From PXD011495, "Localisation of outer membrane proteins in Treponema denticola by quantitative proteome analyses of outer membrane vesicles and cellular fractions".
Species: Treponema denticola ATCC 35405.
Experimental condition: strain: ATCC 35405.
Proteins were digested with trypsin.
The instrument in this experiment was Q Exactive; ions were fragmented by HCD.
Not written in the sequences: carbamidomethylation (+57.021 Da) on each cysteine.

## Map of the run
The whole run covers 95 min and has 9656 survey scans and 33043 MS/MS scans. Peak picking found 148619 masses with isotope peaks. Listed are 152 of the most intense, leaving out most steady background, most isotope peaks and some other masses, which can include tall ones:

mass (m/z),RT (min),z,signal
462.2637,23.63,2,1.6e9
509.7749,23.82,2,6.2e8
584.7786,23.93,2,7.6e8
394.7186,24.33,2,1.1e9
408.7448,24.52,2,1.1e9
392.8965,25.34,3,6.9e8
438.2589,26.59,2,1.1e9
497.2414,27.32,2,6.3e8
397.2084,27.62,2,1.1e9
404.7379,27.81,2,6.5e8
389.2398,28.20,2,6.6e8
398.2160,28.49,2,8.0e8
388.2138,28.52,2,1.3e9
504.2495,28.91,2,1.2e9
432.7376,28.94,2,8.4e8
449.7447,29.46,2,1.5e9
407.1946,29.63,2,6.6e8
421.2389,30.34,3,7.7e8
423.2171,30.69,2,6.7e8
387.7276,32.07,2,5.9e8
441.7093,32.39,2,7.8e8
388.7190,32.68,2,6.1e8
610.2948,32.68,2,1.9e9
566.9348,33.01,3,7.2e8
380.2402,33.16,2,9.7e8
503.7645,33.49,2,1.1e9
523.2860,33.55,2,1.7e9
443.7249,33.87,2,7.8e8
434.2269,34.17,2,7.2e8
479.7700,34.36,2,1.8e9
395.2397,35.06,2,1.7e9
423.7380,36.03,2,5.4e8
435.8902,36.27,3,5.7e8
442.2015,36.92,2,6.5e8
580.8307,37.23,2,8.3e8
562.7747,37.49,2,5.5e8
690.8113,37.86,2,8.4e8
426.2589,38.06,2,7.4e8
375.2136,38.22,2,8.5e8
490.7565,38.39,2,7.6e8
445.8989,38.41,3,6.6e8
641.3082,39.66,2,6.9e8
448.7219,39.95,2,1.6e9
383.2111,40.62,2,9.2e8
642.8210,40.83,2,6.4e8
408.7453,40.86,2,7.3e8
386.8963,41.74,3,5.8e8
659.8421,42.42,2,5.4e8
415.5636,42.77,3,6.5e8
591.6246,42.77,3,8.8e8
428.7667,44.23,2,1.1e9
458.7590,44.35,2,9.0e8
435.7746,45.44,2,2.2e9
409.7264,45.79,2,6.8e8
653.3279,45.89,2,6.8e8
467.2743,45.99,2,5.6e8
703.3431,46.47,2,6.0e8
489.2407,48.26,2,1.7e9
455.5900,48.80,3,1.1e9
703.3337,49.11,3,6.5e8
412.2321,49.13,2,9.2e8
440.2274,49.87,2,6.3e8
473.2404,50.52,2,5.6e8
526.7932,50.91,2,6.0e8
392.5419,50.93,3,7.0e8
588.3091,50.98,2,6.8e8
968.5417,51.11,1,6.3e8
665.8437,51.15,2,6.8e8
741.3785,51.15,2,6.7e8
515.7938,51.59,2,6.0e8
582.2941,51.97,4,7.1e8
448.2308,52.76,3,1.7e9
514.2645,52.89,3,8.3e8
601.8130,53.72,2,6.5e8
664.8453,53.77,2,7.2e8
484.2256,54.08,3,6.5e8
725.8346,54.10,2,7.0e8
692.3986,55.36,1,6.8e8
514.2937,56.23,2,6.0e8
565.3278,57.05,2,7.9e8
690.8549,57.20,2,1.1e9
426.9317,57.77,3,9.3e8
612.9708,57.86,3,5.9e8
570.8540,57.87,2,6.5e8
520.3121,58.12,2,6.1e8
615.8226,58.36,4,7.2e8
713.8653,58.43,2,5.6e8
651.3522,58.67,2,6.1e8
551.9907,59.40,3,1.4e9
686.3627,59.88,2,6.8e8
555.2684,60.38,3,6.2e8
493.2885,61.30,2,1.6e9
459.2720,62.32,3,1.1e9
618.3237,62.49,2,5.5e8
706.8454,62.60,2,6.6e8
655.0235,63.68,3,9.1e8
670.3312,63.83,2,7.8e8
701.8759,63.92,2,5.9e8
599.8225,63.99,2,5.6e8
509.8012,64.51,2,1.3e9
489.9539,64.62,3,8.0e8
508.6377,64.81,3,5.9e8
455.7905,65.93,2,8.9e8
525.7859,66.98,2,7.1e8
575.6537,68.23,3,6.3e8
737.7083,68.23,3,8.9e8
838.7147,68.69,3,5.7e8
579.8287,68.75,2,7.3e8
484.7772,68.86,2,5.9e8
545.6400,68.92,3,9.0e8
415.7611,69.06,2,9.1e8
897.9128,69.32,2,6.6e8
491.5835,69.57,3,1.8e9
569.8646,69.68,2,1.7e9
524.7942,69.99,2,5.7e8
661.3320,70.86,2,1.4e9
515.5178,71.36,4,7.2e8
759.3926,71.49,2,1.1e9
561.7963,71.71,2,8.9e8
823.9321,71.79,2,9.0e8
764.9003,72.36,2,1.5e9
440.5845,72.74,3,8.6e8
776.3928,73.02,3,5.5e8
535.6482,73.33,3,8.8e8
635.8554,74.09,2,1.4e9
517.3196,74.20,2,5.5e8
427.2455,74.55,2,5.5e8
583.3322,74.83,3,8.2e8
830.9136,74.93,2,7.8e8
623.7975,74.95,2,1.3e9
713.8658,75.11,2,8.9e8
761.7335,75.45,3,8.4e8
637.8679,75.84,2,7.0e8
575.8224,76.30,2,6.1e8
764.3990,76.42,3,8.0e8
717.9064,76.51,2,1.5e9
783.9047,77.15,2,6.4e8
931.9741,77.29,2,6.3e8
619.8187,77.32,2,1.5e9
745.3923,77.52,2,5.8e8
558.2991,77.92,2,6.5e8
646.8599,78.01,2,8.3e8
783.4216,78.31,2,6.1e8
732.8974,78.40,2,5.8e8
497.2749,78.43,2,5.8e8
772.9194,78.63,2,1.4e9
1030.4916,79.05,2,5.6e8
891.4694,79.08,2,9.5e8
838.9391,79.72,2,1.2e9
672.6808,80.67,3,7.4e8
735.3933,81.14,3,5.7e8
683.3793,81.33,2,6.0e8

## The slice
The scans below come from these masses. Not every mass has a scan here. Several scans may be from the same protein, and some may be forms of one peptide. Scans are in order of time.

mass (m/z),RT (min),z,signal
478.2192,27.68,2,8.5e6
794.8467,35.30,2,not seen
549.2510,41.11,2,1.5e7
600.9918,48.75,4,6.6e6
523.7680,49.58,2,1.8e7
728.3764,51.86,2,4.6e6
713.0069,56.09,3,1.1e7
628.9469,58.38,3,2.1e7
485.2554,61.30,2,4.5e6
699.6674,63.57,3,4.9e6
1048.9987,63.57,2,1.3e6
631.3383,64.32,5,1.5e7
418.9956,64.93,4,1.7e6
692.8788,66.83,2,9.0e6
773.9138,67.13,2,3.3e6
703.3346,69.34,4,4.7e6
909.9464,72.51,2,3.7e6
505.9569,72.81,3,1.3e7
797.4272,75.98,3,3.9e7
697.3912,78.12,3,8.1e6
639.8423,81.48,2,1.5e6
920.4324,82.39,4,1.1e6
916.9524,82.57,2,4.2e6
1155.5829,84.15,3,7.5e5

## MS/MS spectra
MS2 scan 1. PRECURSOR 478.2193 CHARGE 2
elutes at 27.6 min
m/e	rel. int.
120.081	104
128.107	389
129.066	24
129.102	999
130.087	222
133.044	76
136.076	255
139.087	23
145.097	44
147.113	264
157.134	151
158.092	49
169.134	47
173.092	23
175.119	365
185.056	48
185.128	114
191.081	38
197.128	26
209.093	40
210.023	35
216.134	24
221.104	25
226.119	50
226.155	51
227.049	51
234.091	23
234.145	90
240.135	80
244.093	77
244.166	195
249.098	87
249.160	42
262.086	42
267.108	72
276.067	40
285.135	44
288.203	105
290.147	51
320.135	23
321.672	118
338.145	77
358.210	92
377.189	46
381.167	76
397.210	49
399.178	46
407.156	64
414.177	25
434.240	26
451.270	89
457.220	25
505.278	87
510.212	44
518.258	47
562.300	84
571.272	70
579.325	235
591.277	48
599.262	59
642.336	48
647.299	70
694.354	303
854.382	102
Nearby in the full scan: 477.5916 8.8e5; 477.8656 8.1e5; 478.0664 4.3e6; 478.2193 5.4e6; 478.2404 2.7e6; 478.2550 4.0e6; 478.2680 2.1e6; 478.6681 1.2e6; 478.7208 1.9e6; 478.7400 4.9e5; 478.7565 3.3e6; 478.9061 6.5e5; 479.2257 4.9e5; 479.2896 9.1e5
Sequence: TCDQYIR
P(correct): 99%
Peak labels: 175.119 (y1), 694.354 (y5), 136.076 (imm(Y)), 579.325 (y4), 288.203 (y2), 854.382 (y6), 451.270 (y3), 562.300 (y4-17), 133.044 (imm(C(cam))), 407.156 (int(DQY)), 158.092 (y1-17), 262.086 (b2), 434.240 (y3-17), 234.091 (a2)

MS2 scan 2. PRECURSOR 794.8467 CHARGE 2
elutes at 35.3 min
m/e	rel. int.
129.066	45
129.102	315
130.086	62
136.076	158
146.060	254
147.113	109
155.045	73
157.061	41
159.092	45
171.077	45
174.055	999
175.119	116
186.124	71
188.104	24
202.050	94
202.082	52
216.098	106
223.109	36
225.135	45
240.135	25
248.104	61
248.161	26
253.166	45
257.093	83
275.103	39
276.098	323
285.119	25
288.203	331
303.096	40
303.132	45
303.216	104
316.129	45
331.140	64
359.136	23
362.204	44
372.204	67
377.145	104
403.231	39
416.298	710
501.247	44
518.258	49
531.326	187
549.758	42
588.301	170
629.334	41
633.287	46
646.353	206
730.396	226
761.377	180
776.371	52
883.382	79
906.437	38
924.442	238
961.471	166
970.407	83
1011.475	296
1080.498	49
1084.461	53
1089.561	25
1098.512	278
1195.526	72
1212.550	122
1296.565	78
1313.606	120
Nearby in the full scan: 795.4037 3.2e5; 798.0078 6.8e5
Sequence: no reliable match
A peptide near this m/z would explain some peaks: GKWEKPFEPENTK/2 at m/z 795.40, with 147.113 (y1), 186.124 (b2), 248.161 (y2), 362.204 (y3), 372.204 (b3), 501.247 (b4), 588.301 (y5), 1089.561 (y9)

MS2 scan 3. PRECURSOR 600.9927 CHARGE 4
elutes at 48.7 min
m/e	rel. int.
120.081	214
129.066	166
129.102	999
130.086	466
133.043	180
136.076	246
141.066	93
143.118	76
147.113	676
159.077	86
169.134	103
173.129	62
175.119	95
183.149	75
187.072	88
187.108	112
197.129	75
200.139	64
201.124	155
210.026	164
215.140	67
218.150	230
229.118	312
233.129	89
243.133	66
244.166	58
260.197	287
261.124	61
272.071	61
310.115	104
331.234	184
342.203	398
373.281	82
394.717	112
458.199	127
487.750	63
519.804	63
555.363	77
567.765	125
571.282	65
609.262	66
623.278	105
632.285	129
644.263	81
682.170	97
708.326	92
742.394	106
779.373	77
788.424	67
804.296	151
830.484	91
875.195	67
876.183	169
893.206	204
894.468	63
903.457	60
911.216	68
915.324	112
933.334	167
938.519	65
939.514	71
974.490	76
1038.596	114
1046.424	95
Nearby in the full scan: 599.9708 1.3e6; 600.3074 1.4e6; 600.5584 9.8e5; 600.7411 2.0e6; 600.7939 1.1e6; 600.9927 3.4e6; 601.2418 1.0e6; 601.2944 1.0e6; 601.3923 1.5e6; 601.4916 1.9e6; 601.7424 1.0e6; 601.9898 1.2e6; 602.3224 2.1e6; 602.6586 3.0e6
Sequence: not identified

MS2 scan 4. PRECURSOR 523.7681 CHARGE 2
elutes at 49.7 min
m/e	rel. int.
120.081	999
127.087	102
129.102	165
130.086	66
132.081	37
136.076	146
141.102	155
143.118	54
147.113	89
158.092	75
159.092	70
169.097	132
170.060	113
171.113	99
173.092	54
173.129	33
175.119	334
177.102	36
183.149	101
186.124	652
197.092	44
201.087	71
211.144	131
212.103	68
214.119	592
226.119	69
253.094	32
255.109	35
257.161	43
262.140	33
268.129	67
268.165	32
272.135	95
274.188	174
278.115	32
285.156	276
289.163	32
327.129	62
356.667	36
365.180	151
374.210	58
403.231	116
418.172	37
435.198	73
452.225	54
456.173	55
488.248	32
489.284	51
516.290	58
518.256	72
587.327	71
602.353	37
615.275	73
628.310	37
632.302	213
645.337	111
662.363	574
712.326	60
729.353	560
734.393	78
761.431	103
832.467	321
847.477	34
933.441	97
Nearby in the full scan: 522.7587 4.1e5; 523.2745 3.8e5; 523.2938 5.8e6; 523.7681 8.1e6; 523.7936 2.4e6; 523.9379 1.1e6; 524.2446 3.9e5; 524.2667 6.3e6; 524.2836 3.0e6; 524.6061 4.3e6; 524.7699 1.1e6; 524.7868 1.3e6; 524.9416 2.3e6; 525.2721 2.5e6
Sequence: LGFPNDEVR
P(correct): 99%
Peak labels: 120.081 (imm(F)), 729.353 (y6), 175.119 (y1), 632.302 (y5), 274.188 (y2), 365.180 (y6^2), 403.231 (y3), 171.113 (b2), 933.441 (y8), 158.092 (y1-17), 615.275 (y5-17), 518.256 (y4), 327.129 (int(PND)), 712.326 (y6-17), 456.173 (int(PNDE)), 143.118 (a2), 257.161 (y2-17), 356.667 (y6-17^2)

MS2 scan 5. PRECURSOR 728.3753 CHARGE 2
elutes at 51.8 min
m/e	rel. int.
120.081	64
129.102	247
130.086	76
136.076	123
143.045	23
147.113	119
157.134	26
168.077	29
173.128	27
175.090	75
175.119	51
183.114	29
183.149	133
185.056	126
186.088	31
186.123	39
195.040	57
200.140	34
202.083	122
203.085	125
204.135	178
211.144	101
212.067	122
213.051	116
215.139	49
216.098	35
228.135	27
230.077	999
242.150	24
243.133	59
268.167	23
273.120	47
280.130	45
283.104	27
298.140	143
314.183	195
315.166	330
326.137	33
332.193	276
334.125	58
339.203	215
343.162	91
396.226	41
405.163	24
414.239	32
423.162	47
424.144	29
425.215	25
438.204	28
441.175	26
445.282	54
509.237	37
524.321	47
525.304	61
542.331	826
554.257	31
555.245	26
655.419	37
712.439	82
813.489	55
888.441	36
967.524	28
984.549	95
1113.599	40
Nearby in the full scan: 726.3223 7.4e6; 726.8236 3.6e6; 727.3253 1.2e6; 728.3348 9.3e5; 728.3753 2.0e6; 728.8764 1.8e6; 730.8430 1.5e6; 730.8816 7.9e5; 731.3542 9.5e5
Sequence: DNIEGNTGLPIQGK
P(correct): 99%
Peak labels: 230.077 (b2), 542.331 (y5), 315.166 (a3), 332.193 (y3), 129.102 (y1-18), 339.203 (int(PIQ)), 314.183 (y3-18), 204.135 (y2), 183.149 (int(LP-28)), 212.067 (b2-18), 202.083 (a2), 147.113 (y1), 213.051 (b2-17), 211.144 (int(LP)), 984.549 (y10), 343.162 (b3), 712.439 (y7), 130.086 (y1-17), 525.304 (y5-17), 243.133 (int(IE)), 813.489 (y8), 445.282 (y4), 215.139 (int(IE-28)), 273.120 (int(GNT)), 396.226 (int(PIQG)), 1113.599 (y11), 186.123 (y2-18), 655.419 (y6), 216.098 (int(NT)), 200.140 (int(NI-28)), 326.137 (b3-17), 186.088 (int(QG)), 967.524 (y10-17), 228.135 (int(NI)), 242.150 (int(IQ)), 268.167 (int(GLP))

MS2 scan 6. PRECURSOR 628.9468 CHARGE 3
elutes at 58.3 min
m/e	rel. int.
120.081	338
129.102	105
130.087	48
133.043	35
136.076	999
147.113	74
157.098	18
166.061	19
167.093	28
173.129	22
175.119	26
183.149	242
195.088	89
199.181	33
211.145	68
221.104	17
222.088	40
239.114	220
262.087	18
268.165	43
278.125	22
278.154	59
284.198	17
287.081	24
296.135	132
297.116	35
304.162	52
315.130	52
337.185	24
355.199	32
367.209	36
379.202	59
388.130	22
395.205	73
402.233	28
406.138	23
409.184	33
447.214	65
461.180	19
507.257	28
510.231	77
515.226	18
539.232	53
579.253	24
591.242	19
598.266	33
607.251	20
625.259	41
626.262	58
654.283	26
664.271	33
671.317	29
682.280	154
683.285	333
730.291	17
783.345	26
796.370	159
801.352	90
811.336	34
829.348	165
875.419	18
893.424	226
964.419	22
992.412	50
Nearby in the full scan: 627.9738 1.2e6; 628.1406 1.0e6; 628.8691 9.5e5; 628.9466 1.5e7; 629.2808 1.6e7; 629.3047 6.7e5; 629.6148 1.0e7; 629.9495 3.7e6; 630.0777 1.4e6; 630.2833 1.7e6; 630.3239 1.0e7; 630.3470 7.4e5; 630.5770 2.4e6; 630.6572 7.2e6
Sequence: unassigned

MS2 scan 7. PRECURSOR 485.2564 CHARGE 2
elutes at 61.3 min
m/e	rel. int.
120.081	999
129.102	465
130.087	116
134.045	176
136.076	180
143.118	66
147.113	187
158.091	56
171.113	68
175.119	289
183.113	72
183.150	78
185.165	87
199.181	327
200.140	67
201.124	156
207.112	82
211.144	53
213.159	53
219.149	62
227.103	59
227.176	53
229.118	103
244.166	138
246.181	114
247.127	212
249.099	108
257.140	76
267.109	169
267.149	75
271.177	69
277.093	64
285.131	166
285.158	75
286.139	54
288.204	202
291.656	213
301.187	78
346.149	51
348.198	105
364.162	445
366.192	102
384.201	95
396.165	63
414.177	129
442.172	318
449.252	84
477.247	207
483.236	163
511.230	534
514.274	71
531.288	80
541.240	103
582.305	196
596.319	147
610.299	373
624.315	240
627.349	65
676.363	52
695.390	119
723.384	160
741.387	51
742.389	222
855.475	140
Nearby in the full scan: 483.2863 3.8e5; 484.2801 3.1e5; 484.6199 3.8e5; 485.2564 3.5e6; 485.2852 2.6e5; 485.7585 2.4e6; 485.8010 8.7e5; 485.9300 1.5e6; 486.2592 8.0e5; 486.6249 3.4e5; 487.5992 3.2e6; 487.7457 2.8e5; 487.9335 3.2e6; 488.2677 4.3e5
Sequence: IPEHFVLD
P(correct): 65%
Peak labels: 120.081 (imm(F)), 511.230 (int(PEHF)), 364.162 (int(PEH)), 610.299 (int(PEHFV)), 624.315 (b5), 247.127 (y2), 477.247 (b4), 134.045 (y1), 723.384 (b6), 596.319 (a5), 414.177 (int(EHF)), 695.390 (a6), 229.118 (y2-18), 384.201 (int(HFV)), 449.252 (a4), 183.150 (a2), 396.165 (int(EHF-18)), 211.144 (b2), 346.149 (int(PEH-18))

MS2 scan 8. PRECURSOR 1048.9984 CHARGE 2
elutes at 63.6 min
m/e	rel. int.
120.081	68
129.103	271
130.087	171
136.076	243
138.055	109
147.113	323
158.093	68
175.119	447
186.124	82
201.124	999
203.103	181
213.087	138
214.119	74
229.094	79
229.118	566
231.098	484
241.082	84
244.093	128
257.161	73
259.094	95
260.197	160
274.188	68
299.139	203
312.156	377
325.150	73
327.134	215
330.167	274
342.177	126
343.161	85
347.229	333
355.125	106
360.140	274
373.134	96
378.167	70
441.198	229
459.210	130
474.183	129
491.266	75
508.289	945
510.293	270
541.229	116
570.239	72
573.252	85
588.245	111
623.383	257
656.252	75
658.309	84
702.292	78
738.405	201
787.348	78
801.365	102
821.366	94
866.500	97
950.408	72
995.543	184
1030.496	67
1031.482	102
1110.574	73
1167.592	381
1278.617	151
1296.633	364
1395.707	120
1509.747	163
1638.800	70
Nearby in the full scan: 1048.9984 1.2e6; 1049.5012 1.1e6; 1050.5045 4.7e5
Sequence: DITEENVEGDEKDLYSLK
P(correct): 99%
Peak labels: 201.124 (a2), 229.118 (b2), 231.098 (int(TE)), 1167.592 (y10), 312.156 (b3-18), 1296.633 (y11), 347.229 (y3), 147.113 (y1), 360.140 (int(TEE)), 330.167 (b3), 129.103 (y1-18), 510.293 (y4), 623.383 (y5), 136.076 (imm(Y)), 441.198 (b4-18), 738.405 (y6), 995.543 (y8), 203.103 (int(TE-28)), 130.087 (y1-17), 1509.747 (y13), 260.197 (y2), 1278.617 (y11-18), 213.087 (int(TE-18)), 459.210 (b4), 474.183 (int(TEEN)), 244.093 (int(EN)), 1395.707 (y12), 355.125 (int(EEN-18)), 801.365 (b7), 866.500 (y7), 373.134 (int(EEN)), 259.094 (int(EE)), 343.161 (int(ENV)), 241.082 (int(EE-18)), 186.124 (int(NV-28)), 702.292 (b6), 214.119 (int(NV)), 1110.574 (y9), 325.150 (int(ENV-18)), 570.239 (b5-18), 1638.800 (y14)

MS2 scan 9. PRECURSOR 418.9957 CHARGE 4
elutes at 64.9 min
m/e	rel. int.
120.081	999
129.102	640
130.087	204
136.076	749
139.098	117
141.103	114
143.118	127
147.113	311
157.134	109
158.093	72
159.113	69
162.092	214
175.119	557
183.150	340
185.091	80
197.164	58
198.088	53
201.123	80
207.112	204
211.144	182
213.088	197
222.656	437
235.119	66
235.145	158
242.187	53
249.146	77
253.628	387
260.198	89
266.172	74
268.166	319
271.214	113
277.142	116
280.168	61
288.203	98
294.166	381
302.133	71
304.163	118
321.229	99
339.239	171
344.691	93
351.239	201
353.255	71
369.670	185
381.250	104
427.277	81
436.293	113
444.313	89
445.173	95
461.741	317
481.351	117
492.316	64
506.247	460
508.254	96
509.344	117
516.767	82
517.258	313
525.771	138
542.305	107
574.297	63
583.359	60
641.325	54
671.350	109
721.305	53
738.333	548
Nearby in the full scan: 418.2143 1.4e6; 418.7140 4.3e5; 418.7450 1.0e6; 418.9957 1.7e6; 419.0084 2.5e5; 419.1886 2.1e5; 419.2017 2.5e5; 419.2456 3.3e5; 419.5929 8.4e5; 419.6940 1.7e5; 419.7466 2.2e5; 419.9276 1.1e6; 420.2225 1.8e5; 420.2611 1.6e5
Sequence: KIPIGIQSFEDLRR with an M+1 precursor
P(correct): 99%
Peak labels: 120.081 (imm(F)), 175.119 (y1), 222.656 (y3^2), 268.166 (int(PIG)), 461.741 (y7^2), 517.258 (y8-17^2), 339.239 (b3), 525.771 (y8^2), 481.351 (a5), 509.344 (b5), 671.350 (y5-17), 542.305 (y4-17), 381.250 (int(IPIG)), 321.229 (b3-18), 344.691 (y5^2), 516.767 (y8-18^2), 427.277 (y3-17), 158.093 (y1-17), 492.316 (b5-17), 280.168 (y4^2), 242.187 (b2)

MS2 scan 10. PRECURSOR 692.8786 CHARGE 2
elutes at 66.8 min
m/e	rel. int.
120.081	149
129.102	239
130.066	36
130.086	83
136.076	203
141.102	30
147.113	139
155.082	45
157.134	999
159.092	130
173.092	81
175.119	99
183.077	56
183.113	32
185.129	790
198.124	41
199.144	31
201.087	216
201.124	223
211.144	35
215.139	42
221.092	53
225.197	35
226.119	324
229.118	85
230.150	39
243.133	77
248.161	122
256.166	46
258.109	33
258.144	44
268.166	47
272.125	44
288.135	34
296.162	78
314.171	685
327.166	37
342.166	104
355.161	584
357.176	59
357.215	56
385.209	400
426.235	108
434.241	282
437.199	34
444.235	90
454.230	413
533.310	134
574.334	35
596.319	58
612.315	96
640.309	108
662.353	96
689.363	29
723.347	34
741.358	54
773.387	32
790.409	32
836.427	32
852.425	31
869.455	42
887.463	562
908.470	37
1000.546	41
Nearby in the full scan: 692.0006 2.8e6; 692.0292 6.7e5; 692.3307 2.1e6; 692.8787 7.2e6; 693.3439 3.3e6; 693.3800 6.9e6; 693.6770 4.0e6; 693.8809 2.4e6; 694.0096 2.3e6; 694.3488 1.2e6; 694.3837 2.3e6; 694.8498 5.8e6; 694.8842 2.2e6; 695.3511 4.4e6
Sequence: AIEAIPQEVWTK
P(correct): 99%
Peak labels: 157.134 (a2), 185.129 (b2), 314.171 (b3), 355.161 (int(PQE)), 887.463 (y7), 454.230 (int(PQEV)), 385.209 (b4), 226.119 (int(PQ)), 434.241 (y3), 129.102 (y1-18), 201.124 (int(EV-28)), 201.087 (int(EA)), 147.113 (y1), 533.310 (y4), 159.092 (imm(W)), 248.161 (y2), 640.309 (int(PQEVW)), 662.353 (y5), 444.235 (y7^2), 229.118 (int(EV)), 130.086 (y1-17), 173.092 (int(EA-28)), 296.162 (b3-18), 243.133 (int(IE)), 357.176 (int(QEV)), 357.215 (a4), 183.077 (int(EA-18)), 741.358 (int(PQEVWT)), 215.139 (int(IE-28)), 869.455 (y7-18), 198.124 (int(PQ-28)), 1000.546 (y8), 230.150 (y2-18), 211.144 (int(IP)), 288.135 (int(WT)), 258.109 (int(QE)), 773.387 (y6-17), 790.409 (y6)

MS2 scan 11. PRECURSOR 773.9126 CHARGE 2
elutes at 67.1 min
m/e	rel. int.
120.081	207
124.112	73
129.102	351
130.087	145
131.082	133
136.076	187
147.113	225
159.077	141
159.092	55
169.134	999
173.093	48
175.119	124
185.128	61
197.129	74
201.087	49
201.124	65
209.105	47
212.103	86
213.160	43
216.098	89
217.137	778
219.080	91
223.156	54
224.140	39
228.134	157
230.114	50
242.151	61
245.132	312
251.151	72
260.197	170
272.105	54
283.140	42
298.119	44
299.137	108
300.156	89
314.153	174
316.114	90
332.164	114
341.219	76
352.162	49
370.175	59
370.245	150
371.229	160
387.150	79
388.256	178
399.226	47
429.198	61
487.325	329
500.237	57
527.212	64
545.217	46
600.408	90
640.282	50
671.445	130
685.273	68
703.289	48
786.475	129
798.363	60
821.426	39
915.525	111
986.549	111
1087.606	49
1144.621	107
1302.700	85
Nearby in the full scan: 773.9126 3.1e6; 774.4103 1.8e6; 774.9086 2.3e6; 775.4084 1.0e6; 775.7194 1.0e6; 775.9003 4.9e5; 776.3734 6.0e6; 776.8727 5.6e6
Sequence: LMSAGTAEDAIVQIK
P(correct): 99%
Peak labels: 217.137 (a2), 129.102 (y1-18), 487.325 (y4), 245.132 (b2), 147.113 (y1), 388.256 (y3), 314.153 (b3-18), 260.197 (y2), 371.229 (y3-17), 228.134 (int(VQ)), 370.245 (y3-18), 130.087 (y1-17), 159.077 (int(SA)), 131.082 (int(SA-28)), 671.445 (y6), 786.475 (y7), 332.164 (b3), 986.549 (y9), 1144.621 (y11), 219.080 (int(MS)), 316.114 (int(AED)), 600.408 (y5), 216.098 (int(SAG)), 300.156 (int(DAI)), 212.103 (int(AGT-18)), 1302.700 (y13), 387.150 (int(AEDA)), 341.219 (int(IVQ)), 185.128 (int(AI)), 429.198 (int(EDAI)), 242.151 (int(QI)), 230.114 (int(AGT)), 1087.606 (y10), 201.087 (int(AE)), 173.093 (int(TA)), 399.226 (int(DAIV)), 213.160 (int(IV))

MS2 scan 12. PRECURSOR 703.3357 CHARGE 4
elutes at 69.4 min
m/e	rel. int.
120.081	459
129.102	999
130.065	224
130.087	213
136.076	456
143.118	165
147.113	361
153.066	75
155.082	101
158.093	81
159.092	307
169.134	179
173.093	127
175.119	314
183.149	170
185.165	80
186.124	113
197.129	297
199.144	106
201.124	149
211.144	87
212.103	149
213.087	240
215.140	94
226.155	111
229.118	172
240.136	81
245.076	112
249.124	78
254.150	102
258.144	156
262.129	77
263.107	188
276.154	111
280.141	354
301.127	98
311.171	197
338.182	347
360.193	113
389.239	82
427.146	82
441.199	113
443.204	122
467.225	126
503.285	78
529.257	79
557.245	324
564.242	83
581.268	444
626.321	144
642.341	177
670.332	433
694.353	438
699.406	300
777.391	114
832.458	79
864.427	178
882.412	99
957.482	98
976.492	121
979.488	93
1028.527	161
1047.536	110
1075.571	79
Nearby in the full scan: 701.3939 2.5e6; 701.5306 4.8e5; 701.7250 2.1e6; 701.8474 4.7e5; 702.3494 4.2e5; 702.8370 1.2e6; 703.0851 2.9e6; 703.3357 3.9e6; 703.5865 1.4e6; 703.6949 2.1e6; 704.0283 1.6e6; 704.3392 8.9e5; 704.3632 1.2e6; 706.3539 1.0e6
Sequence: AAHYNIPDLDGKVELDESM(+15.99)LNEYR with an M+2 precursor
P(correct): 90%
Peak labels: 136.076 (imm(Y)), 581.268 (y4), 694.353 (y5), 670.332 (b6), 280.141 (b3), 338.182 (y2), 557.245 (b5), 175.119 (y1), 864.427 (y7-64), 642.341 (a6), 467.225 (y3), 443.204 (b4), 777.391 (y6-64), 441.199 (int(PDLD)), 882.412 (b8), 564.242 (y4-17), 158.093 (y1-17), 262.129 (b3-18)

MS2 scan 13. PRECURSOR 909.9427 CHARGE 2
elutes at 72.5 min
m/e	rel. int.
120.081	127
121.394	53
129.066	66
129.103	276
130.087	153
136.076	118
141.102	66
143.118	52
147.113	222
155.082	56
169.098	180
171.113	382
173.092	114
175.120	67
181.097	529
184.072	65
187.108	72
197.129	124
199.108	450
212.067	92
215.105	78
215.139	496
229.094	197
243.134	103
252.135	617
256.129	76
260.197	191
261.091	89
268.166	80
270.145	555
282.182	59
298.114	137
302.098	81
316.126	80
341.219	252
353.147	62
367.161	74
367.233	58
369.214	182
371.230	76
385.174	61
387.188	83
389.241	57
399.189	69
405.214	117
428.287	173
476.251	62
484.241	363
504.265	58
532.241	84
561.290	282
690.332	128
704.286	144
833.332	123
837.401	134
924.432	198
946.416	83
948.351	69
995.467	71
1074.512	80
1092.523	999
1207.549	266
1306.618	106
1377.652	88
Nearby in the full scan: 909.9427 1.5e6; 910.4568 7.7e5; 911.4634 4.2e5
Sequence: EIPTAVDPASFEGDEIK with an M+1 precursor
P(correct): 99%
Peak labels: 1092.523 (y10), 252.135 (int(PTA-18)), 270.145 (int(PTA)), 215.139 (a2), 484.241 (int(PTAVD)), 561.290 (y5), 129.103 (y1-18), 1207.549 (y11), 147.113 (y1), 924.432 (y8), 260.197 (y2), 369.214 (int(PTAV)), 130.087 (y1-17), 837.401 (y7), 690.332 (y6), 120.081 (imm(F)), 1306.618 (y12), 243.134 (b2), 1377.652 (y13), 532.241 (int(PASFE)), 387.188 (int(TAVD)), 302.098 (int(EGD)), 1074.512 (y10-18), 256.129 (int(PAS)), 371.230 (y3-18), 995.467 (y9), 504.265 (y4), 389.241 (y3)

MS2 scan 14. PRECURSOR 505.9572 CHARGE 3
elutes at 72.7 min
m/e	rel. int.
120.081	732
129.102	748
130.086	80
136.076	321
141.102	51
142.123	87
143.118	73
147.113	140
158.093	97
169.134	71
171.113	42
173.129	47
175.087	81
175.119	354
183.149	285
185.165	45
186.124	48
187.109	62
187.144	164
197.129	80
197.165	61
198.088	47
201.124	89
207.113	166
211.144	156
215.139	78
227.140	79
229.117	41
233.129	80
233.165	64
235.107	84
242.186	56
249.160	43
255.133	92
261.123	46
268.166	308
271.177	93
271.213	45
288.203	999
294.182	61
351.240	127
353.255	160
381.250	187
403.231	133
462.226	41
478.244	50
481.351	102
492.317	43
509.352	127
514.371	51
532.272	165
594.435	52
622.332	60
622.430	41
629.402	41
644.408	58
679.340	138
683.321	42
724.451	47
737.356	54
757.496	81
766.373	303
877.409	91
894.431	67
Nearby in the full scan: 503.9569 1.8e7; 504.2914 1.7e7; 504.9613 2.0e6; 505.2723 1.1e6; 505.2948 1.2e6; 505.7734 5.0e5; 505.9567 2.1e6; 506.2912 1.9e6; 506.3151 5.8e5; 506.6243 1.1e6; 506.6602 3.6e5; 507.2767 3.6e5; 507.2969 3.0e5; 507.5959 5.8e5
Sequence: KIPIGIQSFEDLR
P(correct): 99%
Peak labels: 288.203 (y2), 120.081 (imm(F)), 175.119 (y1), 268.166 (int(PIG)), 766.373 (y6), 183.149 (int(IP-28)), 381.250 (int(IPIG)), 207.113 (int(SF-28)), 532.272 (y4), 211.144 (int(IP)), 679.340 (y5), 403.231 (y3), 158.093 (y1-17), 271.177 (y2-17), 877.409 (y7-17), 201.124 (int(DL-28)), 235.107 (int(SF)), 143.118 (int(IG-28)), 894.431 (y7), 242.186 (b2), 594.435 (a6), 492.317 (b5-17), 171.113 (int(IG)), 622.430 (b6), 229.117 (int(DL))

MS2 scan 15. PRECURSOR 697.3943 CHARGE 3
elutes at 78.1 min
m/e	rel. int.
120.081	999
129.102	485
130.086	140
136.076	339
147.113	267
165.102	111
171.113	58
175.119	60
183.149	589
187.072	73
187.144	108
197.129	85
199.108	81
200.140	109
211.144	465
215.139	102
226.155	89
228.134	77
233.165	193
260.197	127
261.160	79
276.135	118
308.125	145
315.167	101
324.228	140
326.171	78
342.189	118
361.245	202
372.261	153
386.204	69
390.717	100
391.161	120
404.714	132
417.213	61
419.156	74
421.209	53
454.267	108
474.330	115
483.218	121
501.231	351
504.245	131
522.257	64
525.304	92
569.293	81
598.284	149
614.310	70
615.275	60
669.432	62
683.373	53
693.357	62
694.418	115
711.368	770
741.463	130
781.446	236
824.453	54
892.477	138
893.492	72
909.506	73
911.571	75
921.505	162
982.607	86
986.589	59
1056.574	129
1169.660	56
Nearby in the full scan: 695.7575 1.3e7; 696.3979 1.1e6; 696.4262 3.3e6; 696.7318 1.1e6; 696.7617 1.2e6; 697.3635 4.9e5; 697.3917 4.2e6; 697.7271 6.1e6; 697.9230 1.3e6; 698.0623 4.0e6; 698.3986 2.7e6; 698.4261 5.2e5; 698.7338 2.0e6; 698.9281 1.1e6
Sequence: ADAKDPIPILFQSGYLTIK
P(correct): 90%
Peak labels: 120.081 (imm(F)), 711.368 (b7), 183.149 (int(PI-28)), 129.102 (y1-18), 211.144 (int(PI)), 501.231 (b5), 136.076 (imm(Y)), 147.113 (y1), 781.446 (y7), 361.245 (y3), 233.165 (int(LF-28)), 921.505 (b9), 598.284 (b6), 308.125 (int(SGY)), 130.086 (y1-17), 324.228 (int(IPI)), 892.477 (y8-17), 404.714 (b8^2), 1056.574 (y9), 260.197 (y2), 483.218 (b5-18), 276.135 (int(FQ)), 694.418 (y6), 474.330 (y4), 200.140 (int(AK)), 454.267 (int(KDPI)), 187.144 (int(LT-28)), 215.139 (int(LT)), 315.167 (int(DAK)), 197.129 (int(LT-18)), 261.160 (int(LF)), 326.171 (int(DPI)), 187.072 (b2), 909.506 (y8), 386.204 (b4), 693.357 (b7-18), 1169.660 (y10), 421.209 (int(SGYL)), 683.373 (a7)

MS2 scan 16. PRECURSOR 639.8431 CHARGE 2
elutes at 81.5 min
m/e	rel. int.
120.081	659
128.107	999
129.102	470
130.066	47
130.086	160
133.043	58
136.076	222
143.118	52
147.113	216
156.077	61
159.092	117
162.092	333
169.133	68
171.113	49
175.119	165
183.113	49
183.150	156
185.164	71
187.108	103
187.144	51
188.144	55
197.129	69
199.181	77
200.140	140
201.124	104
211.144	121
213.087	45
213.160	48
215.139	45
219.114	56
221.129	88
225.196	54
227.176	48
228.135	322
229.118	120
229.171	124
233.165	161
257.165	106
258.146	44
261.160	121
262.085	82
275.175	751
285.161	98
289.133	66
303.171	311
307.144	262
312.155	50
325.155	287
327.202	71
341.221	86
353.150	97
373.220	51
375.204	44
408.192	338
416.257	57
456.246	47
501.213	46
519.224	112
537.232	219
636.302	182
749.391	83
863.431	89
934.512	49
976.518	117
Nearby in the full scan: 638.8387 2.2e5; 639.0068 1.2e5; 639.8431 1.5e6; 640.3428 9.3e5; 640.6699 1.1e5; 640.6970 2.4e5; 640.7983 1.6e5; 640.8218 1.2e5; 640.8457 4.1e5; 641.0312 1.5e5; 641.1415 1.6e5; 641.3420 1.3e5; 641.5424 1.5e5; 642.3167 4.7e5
Sequence: (+42.01)-LFLNIVETCK
P(correct): 85%
Peak labels: 128.107 (a1), 275.175 (a2), 120.081 (imm(F)), 129.102 (y1-18), 408.192 (y3), 228.135 (int(LN)), 303.171 (b2), 307.144 (y2), 537.232 (y4), 147.113 (y1), 636.302 (y5), 233.165 (int(FL-28)), 130.086 (y1-17), 200.140 (int(LN-28)), 261.160 (int(FL)), 229.118 (int(VE)), 976.518 (y8), 519.224 (y4-18), 201.124 (int(VE-28)), 285.161 (b2-18), 863.431 (y7), 341.221 (int(LNI)), 749.391 (y6), 262.085 (int(TC)), 185.164 (int(IV-28)), 327.202 (int(NIV)), 289.133 (y2-18), 133.043 (imm(C(cam))), 416.257 (b3), 213.160 (int(IV)), 456.246 (int(NIVE)), 375.204 (int(FLN))

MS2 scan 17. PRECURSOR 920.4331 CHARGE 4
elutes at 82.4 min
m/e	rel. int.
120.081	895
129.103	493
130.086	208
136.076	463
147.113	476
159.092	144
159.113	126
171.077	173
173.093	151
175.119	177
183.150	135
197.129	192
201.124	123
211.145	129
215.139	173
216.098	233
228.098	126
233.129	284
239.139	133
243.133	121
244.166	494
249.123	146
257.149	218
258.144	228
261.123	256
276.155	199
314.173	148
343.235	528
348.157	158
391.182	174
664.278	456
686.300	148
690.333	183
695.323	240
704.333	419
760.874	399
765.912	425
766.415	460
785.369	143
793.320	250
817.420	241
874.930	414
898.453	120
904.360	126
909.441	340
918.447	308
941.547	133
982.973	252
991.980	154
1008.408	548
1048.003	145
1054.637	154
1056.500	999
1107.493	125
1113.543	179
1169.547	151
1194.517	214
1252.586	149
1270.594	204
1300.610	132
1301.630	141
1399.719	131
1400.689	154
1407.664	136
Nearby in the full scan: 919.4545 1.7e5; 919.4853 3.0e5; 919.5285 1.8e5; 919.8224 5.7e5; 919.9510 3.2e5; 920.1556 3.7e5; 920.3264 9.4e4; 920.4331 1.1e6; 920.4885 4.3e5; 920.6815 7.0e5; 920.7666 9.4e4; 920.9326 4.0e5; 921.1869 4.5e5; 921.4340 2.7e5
Sequence: EYDTYRDILTHIIDSFELTSASVSQEGSEDEK with an M+1 precursor
P(correct): 99%
Peak labels: 1056.500 (b17^2), 120.081 (imm(F)), 1008.408 (y9), 129.103 (y1-18), 147.113 (y1), 136.076 (imm(Y)), 664.278 (y6), 704.333 (b11^2), 874.930 (b14^2), 760.874 (b12^2), 909.441 (b15-18^2), 918.447 (b15^2), 982.973 (b16-18^2), 793.320 (y7), 817.420 (b13^2), 695.323 (b11-18^2), 216.098 (int(SQ)), 258.144 (y2-18), 1194.517 (y11), 130.086 (y1-17), 1270.594 (b10), 276.155 (y2), 197.129 (int(LT-18)), 391.182 (y3), 215.139 (int(LT)), 991.980 (b16^2), 1169.547 (b9), 1252.586 (b10-18), 1407.664 (b11), 904.360 (y8-17), 1107.493 (y10), 243.133 (int(EL))

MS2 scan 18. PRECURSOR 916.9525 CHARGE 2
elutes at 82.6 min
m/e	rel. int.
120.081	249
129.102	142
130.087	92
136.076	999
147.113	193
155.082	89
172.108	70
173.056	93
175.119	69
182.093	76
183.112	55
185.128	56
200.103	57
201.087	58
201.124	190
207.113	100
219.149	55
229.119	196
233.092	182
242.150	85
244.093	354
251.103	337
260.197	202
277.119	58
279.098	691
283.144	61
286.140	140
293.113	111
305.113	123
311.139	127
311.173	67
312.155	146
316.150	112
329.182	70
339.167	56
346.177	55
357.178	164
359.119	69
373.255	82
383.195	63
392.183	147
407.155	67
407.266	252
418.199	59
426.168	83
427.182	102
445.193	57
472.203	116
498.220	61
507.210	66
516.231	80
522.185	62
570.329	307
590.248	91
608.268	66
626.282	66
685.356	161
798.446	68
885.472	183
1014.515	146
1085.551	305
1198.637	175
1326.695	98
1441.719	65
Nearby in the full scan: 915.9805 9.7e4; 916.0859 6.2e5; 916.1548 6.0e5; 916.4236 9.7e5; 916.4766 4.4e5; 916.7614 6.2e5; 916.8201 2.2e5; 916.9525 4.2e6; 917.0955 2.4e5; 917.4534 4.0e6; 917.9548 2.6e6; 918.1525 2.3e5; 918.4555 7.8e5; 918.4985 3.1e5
Sequence: YDLDGALAESLDYFLK
P(correct): 99%
Peak labels: 136.076 (imm(Y)), 279.098 (b2), 244.093 (int(DGA)), 251.103 (a2), 570.329 (y4), 1085.551 (y9), 407.266 (y3), 120.081 (imm(F)), 260.197 (y2), 229.119 (int(DL)), 147.113 (y1), 201.124 (int(SL)), 885.472 (y7), 1198.637 (y10), 357.178 (int(LDGA)), 685.356 (y5), 392.183 (b3), 1014.515 (y8), 129.102 (y1-18), 286.140 (int(LDG)), 311.139 (int(YF)), 316.150 (int(SLD)), 1326.695 (y12), 173.056 (int(DG)), 130.087 (y1-17), 242.150 (int(GAL)), 426.168 (int(DYF)), 798.446 (y6), 507.210 (b4), 1441.719 (y13), 283.144 (int(YF-28)), 201.087 (int(AE)), 445.193 (int(ESLD)), 185.128 (int(AL)), 183.112 (int(SL-18))

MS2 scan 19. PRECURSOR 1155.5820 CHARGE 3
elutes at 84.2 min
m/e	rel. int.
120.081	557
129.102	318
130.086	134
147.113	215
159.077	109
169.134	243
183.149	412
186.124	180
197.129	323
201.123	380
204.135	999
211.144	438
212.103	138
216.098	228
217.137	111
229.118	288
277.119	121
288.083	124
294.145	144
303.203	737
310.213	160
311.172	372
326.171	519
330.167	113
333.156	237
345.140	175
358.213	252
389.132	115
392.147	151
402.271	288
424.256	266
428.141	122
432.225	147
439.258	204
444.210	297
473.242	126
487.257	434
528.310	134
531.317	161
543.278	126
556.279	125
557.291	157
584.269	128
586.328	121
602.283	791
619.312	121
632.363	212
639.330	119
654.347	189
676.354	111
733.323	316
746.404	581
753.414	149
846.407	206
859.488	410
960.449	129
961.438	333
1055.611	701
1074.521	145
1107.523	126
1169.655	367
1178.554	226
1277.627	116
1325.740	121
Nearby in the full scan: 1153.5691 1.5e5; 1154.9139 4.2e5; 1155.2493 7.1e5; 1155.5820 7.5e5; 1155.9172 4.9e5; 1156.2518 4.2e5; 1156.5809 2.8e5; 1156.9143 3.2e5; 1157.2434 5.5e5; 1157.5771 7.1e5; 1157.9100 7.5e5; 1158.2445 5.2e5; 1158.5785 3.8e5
Sequence: unassigned

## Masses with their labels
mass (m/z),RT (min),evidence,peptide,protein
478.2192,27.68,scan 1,TCDQYIR,AAA-ATPase-like domain-containing protein (Q73QN7)
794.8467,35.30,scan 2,unknown,-
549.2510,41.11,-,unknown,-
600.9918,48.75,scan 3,unknown,-
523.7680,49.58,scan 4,LGFPNDEVR,AAA-ATPase-like domain-containing protein (Q73QN7)
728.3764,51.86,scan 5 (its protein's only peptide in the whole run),DNIEGNTGLPIQGK,"Dihydroorotate dehydrogenase/oxidoreductase, FAD-binding (Q73P17) (rests on one peptide)"
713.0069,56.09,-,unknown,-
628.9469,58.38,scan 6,unknown,-
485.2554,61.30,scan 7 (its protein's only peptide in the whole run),IPEHFVLD (uncertain),"DUF3841 domain-containing protein (Q73JK3), if the peptide is right (rests on one peptide)"
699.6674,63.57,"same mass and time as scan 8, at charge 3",DITEENVEGDEKDLYSLK,Na+/H+ antiporter family protein (Q73PP2)
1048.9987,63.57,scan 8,DITEENVEGDEKDLYSLK,Na+/H+ antiporter family protein (Q73PP2)
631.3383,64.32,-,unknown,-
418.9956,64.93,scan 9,KIPIGIQSFEDLRR with an M+1 precursor,AAA-ATPase-like domain-containing protein (Q73QN7)
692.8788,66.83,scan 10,AIEAIPQEVWTK,Na+/H+ antiporter family protein (Q73PP2)
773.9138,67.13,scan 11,LMSAGTAEDAIVQIK,AAA-ATPase-like domain-containing protein (Q73QN7)
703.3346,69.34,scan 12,AAHYNIPDLDGKVELDESM(+15.99)LNEYR with an M+2 precursor,AAA-ATPase-like domain-containing protein (Q73QN7)
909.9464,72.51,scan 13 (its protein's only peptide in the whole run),EIPTAVDPASFEGDEIK with an M+1 precursor,Lipoprotein (Q73PU6) (rests on one peptide)
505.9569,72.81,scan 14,KIPIGIQSFEDLR,AAA-ATPase-like domain-containing protein (Q73QN7)
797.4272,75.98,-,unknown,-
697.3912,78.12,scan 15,ADAKDPIPILFQSGYLTIK,AAA-ATPase-like domain-containing protein (Q73QN7)
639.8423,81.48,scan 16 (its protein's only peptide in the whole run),(+42.01)-LFLNIVETCK,Sodium/dicarboxylate symporter family protein (Q73K84) (rests on one peptide)
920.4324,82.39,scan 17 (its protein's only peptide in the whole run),EYDTYRDILTHIIDSFELTSASVSQEGSEDEK with an M+1 precursor,Lipoprotein (Q73PU6) (rests on one peptide)
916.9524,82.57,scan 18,YDLDGALAESLDYFLK,AAA-ATPase-like domain-containing protein (Q73QN7)
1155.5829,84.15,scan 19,unknown,-

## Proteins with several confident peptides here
- Scans 1, 4, 9, 11, 12, 14, 15 and 18: 8 peptides of AAA-ATPase-like domain-containing protein (TDE_0406, Q73QN7). These scans cover residues 8-21, 107-122, 194-200, 318-360, 371-379 and 488-502 of its 539 residues.
- Scans 8 and 10: 2 peptides of Na+/H+ antiporter family protein (TDE_0755, Q73PP2). These scans cover residues 226-237 and 387-404 of its 491 residues.
- Scans 13 and 17: 2 peptides of Lipoprotein (TDE_0700, Q73PU6). These scans cover residues 146-177 and 290-306 of its 355 residues.